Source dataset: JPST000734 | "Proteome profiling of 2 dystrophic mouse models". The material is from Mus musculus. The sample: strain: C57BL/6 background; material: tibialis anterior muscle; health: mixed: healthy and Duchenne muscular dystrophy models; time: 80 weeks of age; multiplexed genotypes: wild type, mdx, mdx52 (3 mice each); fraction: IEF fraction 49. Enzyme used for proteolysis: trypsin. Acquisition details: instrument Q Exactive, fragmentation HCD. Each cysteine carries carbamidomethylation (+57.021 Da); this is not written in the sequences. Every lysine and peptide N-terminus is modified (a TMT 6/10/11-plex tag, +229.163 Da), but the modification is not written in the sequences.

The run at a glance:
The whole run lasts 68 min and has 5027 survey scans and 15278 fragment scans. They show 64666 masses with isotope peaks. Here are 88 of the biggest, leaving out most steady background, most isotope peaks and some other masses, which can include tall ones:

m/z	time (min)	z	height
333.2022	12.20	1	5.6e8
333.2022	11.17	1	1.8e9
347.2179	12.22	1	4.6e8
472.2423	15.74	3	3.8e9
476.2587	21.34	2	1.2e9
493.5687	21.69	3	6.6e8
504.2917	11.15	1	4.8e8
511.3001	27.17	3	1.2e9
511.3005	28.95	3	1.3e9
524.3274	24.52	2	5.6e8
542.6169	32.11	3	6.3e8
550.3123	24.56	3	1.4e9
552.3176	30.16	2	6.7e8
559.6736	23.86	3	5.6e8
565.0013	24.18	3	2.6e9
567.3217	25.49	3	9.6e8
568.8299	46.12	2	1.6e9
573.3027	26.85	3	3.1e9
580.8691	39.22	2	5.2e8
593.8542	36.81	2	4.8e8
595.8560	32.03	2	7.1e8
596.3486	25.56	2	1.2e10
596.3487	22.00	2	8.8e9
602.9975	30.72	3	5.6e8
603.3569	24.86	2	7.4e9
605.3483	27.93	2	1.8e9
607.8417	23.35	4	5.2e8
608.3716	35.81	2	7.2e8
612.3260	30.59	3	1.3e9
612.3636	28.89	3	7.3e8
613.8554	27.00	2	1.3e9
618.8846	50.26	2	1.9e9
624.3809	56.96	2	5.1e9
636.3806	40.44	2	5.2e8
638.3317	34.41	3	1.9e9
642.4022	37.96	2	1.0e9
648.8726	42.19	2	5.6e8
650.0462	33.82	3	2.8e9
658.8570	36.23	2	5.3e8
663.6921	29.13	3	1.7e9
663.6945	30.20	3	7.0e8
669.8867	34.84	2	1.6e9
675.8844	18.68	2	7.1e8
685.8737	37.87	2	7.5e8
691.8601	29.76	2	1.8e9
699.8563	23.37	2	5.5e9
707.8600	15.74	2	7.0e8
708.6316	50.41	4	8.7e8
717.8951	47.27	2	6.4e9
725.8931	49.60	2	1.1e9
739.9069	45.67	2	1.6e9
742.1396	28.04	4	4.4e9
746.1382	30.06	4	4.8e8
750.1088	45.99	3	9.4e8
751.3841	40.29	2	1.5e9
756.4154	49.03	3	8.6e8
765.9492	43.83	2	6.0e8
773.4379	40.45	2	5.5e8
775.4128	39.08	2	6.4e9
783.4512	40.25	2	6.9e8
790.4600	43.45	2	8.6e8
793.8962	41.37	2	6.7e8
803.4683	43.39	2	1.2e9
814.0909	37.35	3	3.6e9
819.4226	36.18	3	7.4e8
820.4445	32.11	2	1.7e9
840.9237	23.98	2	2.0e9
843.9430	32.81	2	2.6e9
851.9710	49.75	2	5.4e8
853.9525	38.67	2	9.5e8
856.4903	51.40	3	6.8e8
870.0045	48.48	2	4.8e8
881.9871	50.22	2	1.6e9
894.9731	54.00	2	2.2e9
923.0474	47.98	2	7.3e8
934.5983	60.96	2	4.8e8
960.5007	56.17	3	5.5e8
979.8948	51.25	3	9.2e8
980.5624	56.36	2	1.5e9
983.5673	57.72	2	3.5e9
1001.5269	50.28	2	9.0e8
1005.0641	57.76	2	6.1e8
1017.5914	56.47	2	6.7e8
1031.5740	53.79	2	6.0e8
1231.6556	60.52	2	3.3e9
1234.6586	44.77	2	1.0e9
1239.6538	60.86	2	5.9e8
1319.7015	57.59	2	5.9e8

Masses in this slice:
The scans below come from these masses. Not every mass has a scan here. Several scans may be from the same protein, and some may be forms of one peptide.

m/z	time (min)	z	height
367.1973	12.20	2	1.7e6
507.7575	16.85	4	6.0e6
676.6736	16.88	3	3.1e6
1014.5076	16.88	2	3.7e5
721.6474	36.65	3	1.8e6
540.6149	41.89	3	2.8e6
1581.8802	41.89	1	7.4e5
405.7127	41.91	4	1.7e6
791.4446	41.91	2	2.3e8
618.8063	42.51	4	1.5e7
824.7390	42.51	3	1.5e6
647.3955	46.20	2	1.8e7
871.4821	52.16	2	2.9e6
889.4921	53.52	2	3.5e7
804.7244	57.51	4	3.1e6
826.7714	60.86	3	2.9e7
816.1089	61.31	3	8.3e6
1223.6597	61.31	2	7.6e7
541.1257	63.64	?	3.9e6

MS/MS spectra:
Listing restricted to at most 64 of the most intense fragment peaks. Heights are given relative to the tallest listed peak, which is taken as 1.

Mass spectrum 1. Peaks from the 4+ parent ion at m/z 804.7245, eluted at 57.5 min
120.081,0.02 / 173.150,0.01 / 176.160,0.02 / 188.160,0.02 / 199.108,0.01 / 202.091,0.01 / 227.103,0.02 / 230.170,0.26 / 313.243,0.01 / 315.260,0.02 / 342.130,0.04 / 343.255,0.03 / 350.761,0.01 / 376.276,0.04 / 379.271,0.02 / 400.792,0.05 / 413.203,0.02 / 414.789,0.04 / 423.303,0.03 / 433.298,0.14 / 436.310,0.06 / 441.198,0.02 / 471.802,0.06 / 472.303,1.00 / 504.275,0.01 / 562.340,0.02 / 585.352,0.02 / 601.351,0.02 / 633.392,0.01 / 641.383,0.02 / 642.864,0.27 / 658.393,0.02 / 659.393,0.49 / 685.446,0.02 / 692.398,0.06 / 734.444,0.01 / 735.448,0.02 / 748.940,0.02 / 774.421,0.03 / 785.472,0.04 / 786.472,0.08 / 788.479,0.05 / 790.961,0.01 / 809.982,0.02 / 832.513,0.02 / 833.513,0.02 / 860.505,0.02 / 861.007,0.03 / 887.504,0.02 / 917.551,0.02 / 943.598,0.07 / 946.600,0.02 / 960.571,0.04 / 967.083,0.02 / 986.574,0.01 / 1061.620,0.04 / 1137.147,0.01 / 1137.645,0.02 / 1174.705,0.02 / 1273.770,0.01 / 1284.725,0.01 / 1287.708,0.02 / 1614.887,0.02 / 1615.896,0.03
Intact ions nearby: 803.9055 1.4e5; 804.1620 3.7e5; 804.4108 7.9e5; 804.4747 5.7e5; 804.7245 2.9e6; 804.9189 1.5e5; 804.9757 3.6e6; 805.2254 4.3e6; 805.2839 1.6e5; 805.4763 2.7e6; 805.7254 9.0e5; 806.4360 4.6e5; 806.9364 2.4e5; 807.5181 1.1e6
Candidate: LKGADPEDVITGAFKVLDPEGK
Chance of being right: 99%
From: Myosin regulatory light chain 11 (Myl11, P97457)
Identified fragments:
immonium F: 120.081
int. PE-CO: 199.108
int. PE: 227.103
intact tag: 230.170
a1: 315.260
int. DPE: 342.130
b1: 343.255
b2++: 350.761
y1: 376.276
b3++: 379.271
b4++: 414.789
y2: 433.298
int. PEDV: 441.198
b5++: 472.303
y3: 562.340
b7++: 585.352
int. KGAD: 601.351
int. GAFK: 633.392
y4-H2O: 641.383
b8++: 642.864
y4: 659.393
int. KVLD: 685.446
b9++: 692.398
b10++: 748.940
y5: 774.421
y11++: 809.982
y12++: 860.505
y12++ iso1: 861.007
y6: 887.504
b5: 943.598
y7: 986.574
y17++: 1137.147
y17++ iso1: 1137.645
b8: 1284.725

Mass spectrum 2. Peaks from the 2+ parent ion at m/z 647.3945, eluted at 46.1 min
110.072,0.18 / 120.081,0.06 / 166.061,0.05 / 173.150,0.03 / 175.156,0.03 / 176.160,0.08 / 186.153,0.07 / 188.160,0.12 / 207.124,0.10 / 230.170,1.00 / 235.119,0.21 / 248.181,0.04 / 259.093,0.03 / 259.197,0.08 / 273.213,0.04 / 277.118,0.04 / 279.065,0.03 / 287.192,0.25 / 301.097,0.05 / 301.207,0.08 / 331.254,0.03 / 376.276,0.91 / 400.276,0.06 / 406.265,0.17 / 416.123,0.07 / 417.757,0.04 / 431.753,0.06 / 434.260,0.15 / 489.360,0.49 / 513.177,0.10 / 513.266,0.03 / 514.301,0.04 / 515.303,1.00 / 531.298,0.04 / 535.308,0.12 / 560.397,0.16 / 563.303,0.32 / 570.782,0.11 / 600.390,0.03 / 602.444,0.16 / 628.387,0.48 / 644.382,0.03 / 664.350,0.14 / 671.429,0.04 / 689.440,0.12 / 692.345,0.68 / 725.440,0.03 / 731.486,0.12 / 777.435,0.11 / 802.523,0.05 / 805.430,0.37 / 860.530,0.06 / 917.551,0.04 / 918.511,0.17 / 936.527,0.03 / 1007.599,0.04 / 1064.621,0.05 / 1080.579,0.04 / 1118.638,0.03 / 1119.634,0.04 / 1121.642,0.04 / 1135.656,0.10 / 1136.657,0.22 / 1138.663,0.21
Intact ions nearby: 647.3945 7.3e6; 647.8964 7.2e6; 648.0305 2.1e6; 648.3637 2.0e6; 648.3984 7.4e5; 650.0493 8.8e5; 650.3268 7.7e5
Candidate: GFEEIIK
Chance of being right: 99%
From: Mitochondrial import receptor subunit TOM70 (Tomm70, Q9CZW5)
Identified fragments:
immonium F: 120.081
intact tag: 230.170
int. EE: 259.093
a1: 259.197
int. FE: 277.118
b1: 287.192
y1: 376.276
a2: 406.265
b2: 434.260
y2: 489.360
a3: 535.308
b3: 563.303
y3: 602.444
a4: 664.350
b4: 692.345
y4: 731.486
a5: 777.435
b5: 805.430
y5: 860.530
b6: 918.511
y6: 1007.599

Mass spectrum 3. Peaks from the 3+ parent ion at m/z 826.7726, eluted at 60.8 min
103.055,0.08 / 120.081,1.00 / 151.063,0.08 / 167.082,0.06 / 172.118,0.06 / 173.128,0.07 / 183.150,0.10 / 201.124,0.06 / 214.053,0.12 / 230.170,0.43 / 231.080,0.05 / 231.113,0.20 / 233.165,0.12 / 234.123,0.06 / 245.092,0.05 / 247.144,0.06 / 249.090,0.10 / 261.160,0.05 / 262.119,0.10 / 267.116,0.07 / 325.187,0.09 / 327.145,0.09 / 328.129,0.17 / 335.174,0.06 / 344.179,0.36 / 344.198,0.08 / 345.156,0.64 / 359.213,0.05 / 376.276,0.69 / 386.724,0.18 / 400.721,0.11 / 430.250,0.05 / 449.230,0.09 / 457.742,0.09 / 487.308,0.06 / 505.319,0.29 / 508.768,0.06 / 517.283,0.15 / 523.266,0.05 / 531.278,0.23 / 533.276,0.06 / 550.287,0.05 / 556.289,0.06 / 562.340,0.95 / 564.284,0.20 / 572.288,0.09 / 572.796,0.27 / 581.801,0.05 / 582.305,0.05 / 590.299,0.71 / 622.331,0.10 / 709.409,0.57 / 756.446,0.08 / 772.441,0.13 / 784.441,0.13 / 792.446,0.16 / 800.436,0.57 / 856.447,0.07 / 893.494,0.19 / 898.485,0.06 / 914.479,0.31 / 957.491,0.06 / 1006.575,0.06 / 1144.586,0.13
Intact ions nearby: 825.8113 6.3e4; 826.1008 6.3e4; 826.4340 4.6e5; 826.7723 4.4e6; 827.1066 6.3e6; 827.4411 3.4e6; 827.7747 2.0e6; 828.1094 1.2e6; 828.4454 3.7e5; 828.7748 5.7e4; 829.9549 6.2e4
Candidate: no reliable match

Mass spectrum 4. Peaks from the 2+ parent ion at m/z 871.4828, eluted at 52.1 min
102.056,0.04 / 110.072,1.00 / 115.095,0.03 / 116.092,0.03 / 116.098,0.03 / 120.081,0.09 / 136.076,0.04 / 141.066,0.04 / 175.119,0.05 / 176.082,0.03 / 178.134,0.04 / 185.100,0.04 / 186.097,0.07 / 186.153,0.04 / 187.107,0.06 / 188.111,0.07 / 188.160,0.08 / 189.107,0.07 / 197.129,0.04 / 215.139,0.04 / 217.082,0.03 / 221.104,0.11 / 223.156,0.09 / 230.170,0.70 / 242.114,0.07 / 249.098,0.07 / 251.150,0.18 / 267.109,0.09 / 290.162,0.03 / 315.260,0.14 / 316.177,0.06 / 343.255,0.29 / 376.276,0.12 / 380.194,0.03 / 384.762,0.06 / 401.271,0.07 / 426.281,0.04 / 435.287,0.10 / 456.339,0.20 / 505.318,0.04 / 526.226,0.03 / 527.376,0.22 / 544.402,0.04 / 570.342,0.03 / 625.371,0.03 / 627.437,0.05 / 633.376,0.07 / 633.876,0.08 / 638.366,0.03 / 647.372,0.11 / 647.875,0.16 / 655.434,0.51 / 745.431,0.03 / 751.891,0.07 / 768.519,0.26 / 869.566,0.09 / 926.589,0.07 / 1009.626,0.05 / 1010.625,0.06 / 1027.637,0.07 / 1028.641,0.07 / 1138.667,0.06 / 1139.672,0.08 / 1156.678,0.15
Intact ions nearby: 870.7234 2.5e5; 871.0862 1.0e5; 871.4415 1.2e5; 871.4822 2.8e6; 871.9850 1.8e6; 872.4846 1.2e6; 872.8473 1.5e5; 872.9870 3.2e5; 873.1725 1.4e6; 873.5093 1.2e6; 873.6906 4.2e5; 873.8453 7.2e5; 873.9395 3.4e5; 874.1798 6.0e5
Candidate: ILAQITGTEHLTES
Chance of being right: 99%
From: PDZ and LIM domain protein 5 (Pdlim5, Q8CI51)
Identified fragments:
immonium E: 102.056
immonium H: 110.072
int. IT-H2O: 197.129
int. IT: 215.139
y2-H2O: 217.082
int. HL-CO: 223.156
intact tag: 230.170
int. EH-H2O: 249.098
int. HL: 251.150
int. EH: 267.109
a1: 315.260
b1: 343.255
int. EHL: 380.194
b2: 456.339
b3: 527.376
a4: 627.437
b10-H2O++: 638.366
b10++: 647.372
b10++ iso1: 647.875
b4: 655.434
b12-H2O++: 745.431
b5: 768.519
b6: 869.566
b7: 926.589
b8-H2O: 1009.626
b8-H2O iso1: 1010.625
b8: 1027.637
b8 iso1: 1028.641
b9-H2O: 1138.667
b9-H2O iso1: 1139.672
b9: 1156.678

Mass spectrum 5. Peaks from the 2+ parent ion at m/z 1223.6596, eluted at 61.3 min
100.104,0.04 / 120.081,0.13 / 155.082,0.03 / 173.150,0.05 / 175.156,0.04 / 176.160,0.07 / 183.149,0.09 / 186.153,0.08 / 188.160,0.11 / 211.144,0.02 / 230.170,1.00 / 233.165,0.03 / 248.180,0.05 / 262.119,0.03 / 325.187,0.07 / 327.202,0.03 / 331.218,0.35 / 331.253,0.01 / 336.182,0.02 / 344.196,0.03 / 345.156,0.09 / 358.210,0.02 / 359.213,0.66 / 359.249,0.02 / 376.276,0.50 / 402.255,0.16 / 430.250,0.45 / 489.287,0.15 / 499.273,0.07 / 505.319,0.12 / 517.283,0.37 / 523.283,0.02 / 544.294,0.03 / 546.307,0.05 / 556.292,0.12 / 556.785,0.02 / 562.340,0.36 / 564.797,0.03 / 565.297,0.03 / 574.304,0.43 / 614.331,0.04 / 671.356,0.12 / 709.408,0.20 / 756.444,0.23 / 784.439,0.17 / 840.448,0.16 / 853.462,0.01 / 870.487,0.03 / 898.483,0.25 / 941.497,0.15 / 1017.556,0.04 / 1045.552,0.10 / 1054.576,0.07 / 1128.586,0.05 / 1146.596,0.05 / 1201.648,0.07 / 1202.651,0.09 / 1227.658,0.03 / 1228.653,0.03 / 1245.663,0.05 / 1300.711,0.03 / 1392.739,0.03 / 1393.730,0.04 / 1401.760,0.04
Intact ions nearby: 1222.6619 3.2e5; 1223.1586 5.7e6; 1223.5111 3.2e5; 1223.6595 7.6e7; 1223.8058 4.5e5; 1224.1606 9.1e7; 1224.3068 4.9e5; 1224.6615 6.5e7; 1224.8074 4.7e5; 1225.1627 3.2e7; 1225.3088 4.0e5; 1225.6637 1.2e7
Candidate: EASGPINFTVFLTMFGEK
Chance of being right: 99%
From: Myosin regulatory light chain 11 (Myl11, P97457)
Identified fragments:
immonium F: 120.081
int. GP: 155.082
int. PI-CO: 183.149
int. PI: 211.144
intact tag: 230.170
int. NF: 262.119
int. PIN: 325.187
a1: 331.218
b1: 359.213
y1-NH3: 359.249
y1: 376.276
a2: 402.255
b2: 430.250
a3: 489.287
b3-H2O: 499.273
y2: 505.319
b3: 517.283
a4: 546.307
b4-H2O: 556.292
y3: 562.340
b4: 574.304
b5: 671.356
y4: 709.408
a6: 756.444
b6: 784.439
y5: 840.448
a7: 870.487
b7: 898.483
y6: 941.497
a8: 1017.556
b8: 1045.552
y7: 1054.576
b9-H2O: 1128.586
b9: 1146.596
y8: 1201.648
y8 iso1: 1202.651
b10-H2O: 1227.658
b10-H2O iso1: 1228.653
b10: 1245.663
y9: 1300.711
b11: 1392.739
y10: 1401.760

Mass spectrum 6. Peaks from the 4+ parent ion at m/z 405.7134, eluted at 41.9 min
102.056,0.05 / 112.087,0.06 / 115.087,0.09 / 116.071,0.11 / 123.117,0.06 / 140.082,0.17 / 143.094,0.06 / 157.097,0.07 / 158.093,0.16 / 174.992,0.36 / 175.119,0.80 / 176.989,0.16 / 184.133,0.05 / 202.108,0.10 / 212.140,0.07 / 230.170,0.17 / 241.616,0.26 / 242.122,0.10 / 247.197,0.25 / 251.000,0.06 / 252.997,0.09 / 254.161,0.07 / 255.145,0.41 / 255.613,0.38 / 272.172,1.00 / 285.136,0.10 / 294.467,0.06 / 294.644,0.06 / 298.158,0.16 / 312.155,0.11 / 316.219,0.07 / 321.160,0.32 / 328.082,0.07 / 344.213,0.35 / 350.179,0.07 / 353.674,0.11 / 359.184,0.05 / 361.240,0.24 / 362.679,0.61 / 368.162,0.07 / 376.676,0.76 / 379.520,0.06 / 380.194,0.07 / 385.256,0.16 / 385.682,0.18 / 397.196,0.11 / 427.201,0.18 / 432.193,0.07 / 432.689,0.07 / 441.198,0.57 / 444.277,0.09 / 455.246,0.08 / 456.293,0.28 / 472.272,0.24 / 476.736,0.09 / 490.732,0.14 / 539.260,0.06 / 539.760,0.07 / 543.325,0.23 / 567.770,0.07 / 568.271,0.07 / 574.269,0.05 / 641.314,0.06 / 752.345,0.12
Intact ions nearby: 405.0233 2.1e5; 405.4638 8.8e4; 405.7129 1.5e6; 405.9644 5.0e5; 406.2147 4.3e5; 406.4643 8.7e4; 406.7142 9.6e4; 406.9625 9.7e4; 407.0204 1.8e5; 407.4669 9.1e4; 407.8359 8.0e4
Candidate: NQLEEVPSALPR, carrying a calcium ion in place of two protons (+37.947 Da) at an undetermined site
Chance of being right: 90%
From: Prolargin (Prelp, Q9JK53)
Identified fragments:
immonium E: 102.056
immonium R-NH3: 112.087
y1-NH3: 158.093
y1: 175.119
intact tag: 230.170
y2-H2O: 254.161
y2-NH3: 255.145
y2: 272.172
a1: 316.219
b1: 344.213
y3: 385.256
a2: 444.277
b2-NH3: 455.246
y4: 456.293
b2: 472.272
y5: 543.325
b4: 752.345

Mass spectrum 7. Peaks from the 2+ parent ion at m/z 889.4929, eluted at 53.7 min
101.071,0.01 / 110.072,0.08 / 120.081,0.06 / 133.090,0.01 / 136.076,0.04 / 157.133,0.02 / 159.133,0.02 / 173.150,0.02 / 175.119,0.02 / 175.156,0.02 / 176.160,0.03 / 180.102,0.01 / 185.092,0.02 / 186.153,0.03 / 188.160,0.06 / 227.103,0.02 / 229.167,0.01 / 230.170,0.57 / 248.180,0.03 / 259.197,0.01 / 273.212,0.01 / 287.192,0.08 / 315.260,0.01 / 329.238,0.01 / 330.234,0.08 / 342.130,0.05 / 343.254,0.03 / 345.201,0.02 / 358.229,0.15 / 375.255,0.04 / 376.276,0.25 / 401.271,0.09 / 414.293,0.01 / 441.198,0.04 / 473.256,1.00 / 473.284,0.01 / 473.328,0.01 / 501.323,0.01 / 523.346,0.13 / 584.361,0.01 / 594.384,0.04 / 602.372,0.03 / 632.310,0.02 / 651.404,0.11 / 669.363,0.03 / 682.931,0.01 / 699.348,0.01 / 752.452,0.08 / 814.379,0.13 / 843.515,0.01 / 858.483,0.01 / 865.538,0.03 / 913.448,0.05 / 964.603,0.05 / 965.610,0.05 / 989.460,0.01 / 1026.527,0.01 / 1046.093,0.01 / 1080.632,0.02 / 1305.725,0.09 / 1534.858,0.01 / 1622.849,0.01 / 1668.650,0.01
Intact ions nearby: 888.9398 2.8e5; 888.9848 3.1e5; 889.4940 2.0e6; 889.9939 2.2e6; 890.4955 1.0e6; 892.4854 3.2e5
Candidate: GADPEDVITGAFK
Chance of being right: 99%
From: Myosin regulatory light chain 11 (Myl11, P97457)
Identified fragments:
immonium F: 120.081
int. PE: 227.103
intact tag: 230.170
a1: 259.197
b1: 287.192
a2: 330.234
int. DPE: 342.130
b2: 358.229
y1: 376.276
int. PEDV: 441.198
b3: 473.256
y2: 523.346
y3: 594.384
y4: 651.404
b5: 699.348
y5: 752.452
b6: 814.379
y6: 865.538
b7: 913.448
y7: 964.603
y7 iso1: 965.610
b8: 1026.527
y10: 1305.725

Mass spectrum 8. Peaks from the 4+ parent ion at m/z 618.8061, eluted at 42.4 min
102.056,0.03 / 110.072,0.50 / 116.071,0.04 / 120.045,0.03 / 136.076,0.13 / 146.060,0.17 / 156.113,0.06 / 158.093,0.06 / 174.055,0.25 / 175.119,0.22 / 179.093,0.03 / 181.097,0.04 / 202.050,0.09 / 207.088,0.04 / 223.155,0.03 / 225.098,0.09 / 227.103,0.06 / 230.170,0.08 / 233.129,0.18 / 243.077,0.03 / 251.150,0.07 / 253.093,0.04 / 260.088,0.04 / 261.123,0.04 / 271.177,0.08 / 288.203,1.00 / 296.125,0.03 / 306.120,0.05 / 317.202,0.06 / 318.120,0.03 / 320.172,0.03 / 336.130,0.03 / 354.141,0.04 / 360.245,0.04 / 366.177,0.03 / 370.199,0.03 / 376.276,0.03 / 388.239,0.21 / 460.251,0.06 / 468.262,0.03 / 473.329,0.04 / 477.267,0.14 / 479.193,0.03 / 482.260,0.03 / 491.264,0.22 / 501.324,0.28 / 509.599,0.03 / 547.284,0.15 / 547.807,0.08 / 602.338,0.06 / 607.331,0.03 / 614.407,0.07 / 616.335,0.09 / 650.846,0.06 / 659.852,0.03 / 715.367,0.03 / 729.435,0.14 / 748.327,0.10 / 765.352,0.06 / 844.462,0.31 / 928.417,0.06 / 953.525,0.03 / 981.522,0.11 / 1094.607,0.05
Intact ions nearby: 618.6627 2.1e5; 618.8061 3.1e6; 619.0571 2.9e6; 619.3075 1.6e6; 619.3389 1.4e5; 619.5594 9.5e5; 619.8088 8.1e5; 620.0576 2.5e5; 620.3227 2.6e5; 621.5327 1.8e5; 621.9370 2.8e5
Candidate: SALLDDHLHSEPYW(diox)SGDLR
Chance of being right: 90%
From: SUN domain-containing protein 2 (Sun2, Q8BJS4)
Identified fragments:
immonium E: 102.056
immonium H: 110.072
immonium Y: 136.076
y1-NH3: 158.093
y1: 175.119
int. HS-H2O: 207.088
int. HL-CO: 223.155
int. HS: 225.098
int. EP: 227.103
intact tag: 230.170
int. PY-CO: 233.129
int. HL: 251.150
int. DH: 253.093
int. SGD: 260.088
int. PY: 261.123
y2-NH3: 271.177
y2: 288.203
b1: 317.202
int. HSE-H2O: 336.130
int. HSE: 354.141
a2: 360.245
int. DHL: 366.177
b2: 388.239
y4: 460.251
a3: 473.329
int. PYW(diox): 479.193
b7-H2O++: 482.260
b7++: 491.264
b3: 501.324
y5: 547.284
b8++: 547.807
b9-H2O++: 607.331
b4: 614.407
b9++: 616.335
b10-H2O++: 650.846
b10++: 659.852
b11-H2O++: 715.367
b5: 729.435
y6-NH3: 748.327
y6: 765.352
b6: 844.462
y7: 928.417
a7: 953.525
b7: 981.522
b8: 1094.607

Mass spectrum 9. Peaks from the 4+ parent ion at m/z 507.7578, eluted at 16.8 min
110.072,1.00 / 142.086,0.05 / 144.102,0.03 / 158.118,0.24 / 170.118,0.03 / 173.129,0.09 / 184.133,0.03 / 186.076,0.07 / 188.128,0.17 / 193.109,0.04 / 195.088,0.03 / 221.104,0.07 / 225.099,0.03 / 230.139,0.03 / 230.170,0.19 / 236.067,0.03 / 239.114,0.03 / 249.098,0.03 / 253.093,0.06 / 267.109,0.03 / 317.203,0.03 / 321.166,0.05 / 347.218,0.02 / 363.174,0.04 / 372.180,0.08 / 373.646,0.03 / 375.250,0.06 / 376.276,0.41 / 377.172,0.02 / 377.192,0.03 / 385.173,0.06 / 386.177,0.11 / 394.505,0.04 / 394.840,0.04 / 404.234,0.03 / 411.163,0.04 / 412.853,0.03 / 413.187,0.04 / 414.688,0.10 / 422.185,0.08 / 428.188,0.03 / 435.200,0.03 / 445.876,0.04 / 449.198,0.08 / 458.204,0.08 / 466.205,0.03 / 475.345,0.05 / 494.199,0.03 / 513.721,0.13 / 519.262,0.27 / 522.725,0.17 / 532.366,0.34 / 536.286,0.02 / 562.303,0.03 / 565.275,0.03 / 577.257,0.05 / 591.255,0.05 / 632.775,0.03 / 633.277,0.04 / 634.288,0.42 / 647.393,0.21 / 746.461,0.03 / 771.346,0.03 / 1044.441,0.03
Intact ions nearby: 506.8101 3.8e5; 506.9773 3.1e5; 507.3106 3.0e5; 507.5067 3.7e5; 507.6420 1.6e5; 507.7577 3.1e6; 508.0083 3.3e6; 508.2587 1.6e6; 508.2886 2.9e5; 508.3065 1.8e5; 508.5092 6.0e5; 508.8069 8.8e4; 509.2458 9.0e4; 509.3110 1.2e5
Candidate: SSDDHGSEHTVDGVK
Chance of being right: 99%
From: Carbonic anhydrase 3 (Ca3, P16015)
Identified fragments:
immonium H: 110.072
int. HG: 195.088
int. HT-H2O: 221.104
int. DH-CO: 225.099
intact tag: 230.170
int. HT: 239.114
int. EH-H2O: 249.098
int. DH: 253.093
int. EH: 267.109
b1: 317.203
y1: 376.276
b5-H2O++: 377.172
b5++: 386.177
b9+++: 394.505
b9+++ iso1: 394.840
b2: 404.234
int. HGSE: 411.163
b6++: 414.688
b10+++: 428.188
b7-H2O++: 449.198
b7++: 458.204
y2: 475.345
b8-H2O++: 513.721
b3: 519.262
b8++: 522.725
y3: 532.366
b9++: 591.255
b10-H2O++: 632.775
b10-H2O++ iso1: 633.277
b4: 634.288
y4: 647.393
y5: 746.461
b5: 771.346
b8: 1044.441

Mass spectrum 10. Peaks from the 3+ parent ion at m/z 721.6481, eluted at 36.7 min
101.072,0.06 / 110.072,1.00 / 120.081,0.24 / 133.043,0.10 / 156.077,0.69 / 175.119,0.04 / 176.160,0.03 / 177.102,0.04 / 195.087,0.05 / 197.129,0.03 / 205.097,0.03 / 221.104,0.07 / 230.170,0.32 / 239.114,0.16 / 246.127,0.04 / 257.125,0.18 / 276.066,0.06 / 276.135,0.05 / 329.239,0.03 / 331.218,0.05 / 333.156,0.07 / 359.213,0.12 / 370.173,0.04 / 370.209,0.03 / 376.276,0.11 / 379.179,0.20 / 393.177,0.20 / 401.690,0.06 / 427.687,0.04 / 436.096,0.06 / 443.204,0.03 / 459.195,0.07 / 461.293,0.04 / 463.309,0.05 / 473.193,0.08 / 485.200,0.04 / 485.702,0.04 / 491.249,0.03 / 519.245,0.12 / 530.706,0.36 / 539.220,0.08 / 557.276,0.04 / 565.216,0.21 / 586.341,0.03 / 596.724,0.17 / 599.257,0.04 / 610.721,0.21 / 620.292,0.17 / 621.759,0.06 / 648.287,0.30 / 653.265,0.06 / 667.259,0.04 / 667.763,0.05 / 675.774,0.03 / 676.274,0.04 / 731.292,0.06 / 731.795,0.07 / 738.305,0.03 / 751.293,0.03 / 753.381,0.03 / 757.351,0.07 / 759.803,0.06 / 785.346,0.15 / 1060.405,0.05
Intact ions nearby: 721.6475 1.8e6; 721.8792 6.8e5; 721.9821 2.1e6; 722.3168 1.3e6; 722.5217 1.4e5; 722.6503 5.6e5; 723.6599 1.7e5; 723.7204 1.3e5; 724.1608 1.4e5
Candidate: unassigned

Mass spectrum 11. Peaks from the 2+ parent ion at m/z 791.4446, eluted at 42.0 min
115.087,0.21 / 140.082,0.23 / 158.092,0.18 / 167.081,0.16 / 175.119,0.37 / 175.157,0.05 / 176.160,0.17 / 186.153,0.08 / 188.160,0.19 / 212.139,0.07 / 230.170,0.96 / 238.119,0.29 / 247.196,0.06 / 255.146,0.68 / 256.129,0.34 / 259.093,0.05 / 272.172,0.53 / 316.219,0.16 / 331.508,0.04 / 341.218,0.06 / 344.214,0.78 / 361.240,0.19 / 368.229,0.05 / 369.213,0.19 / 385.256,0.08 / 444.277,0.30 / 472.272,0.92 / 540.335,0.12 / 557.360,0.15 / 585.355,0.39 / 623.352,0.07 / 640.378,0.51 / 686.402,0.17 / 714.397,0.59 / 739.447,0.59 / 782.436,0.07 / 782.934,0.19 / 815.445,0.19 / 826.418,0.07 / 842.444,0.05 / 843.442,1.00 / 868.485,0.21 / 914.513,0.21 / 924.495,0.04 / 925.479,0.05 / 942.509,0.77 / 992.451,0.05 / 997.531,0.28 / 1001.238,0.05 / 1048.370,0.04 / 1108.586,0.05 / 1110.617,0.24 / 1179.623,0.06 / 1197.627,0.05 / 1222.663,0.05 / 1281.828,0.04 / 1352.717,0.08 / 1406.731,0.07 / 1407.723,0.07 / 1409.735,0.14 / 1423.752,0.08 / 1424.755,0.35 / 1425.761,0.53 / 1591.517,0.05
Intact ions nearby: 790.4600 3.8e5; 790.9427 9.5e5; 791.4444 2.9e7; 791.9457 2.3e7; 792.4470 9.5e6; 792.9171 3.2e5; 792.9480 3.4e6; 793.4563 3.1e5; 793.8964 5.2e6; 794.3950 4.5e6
Against scan 6, this peptide measures about 37.95 Da lighter. Shared peaks include that scan's b1, b2, y1, y2 and y3. Moved by the same mass: that scan's b4 to 714.397.
Candidate: NQLEEVPSALPR
Chance of being right: 99%
From: Prolargin (Prelp, Q9JK53)
Identified fragments:
y1-NH3: 158.092
y1: 175.119
intact tag: 230.170
int. PSA-H2O: 238.119
y2-NH3: 255.146
int. PSA: 256.129
int. EE: 259.093
y2: 272.172
a1: 316.219
b1: 344.214
y3-NH3: 368.229
int. PSAL: 369.213
y3: 385.256
a2: 444.277
b2: 472.272
a3: 557.360
b3: 585.355
y6-NH3: 623.352
y6: 640.378
a4: 686.402
b4: 714.397
y7: 739.447
precursor-H2O++: 782.436
precursor-NH3++: 782.934
a5: 815.445
b5-NH3: 826.418
b5: 843.442
y8: 868.485
a6: 914.513
b6-H2O: 924.495
b6-NH3: 925.479
b6: 942.509
y9: 997.531
b8-H2O: 1108.586
y10: 1110.617
b9-H2O: 1179.623
b9: 1197.627

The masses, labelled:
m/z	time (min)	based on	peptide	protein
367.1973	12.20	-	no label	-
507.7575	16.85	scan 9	SSDDHGSEHTVDGVK	Ca3
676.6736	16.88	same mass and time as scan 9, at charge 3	SSDDHGSEHTVDGVK	Ca3
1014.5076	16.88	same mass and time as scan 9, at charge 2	SSDDHGSEHTVDGVK	Ca3
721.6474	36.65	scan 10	no label	-
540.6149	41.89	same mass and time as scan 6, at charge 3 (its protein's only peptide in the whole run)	NQLEEVPSALPR plus a calcium ion in place of two protons (+37.947 Da), site not determined	Prelp (rests on one peptide)
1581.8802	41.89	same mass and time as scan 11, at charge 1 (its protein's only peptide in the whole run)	NQLEEVPSALPR	Prelp (rests on one peptide)
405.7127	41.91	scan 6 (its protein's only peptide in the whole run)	NQLEEVPSALPR, carrying a calcium ion in place of two protons (+37.947 Da) at an undetermined site	Prelp (rests on one peptide)
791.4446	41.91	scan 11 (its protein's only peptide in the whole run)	NQLEEVPSALPR	Prelp (rests on one peptide)
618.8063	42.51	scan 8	SALLDDHLHSEPYW(diox)SGDLR	Sun2
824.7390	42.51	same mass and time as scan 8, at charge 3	SALLDDHLHSEPYW(diox)SGDLR	Sun2
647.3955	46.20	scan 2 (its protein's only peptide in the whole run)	GFEEIIK	Tomm70 (rests on one peptide)
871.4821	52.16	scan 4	ILAQITGTEHLTES	Pdlim5
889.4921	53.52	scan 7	GADPEDVITGAFK	Myl11
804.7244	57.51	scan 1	LKGADPEDVITGAFKVLDPEGK	Myl11
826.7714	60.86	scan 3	no label	-
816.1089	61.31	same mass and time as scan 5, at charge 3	EASGPINFTVFLTMFGEK	Myl11
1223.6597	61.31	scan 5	EASGPINFTVFLTMFGEK	Myl11
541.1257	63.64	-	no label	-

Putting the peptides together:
- Scans 1, 5 and 7: 3 peptides of Myosin regulatory light chain 11 (Myl11, P97457). These scans cover residues 73-112 of its 169 residues.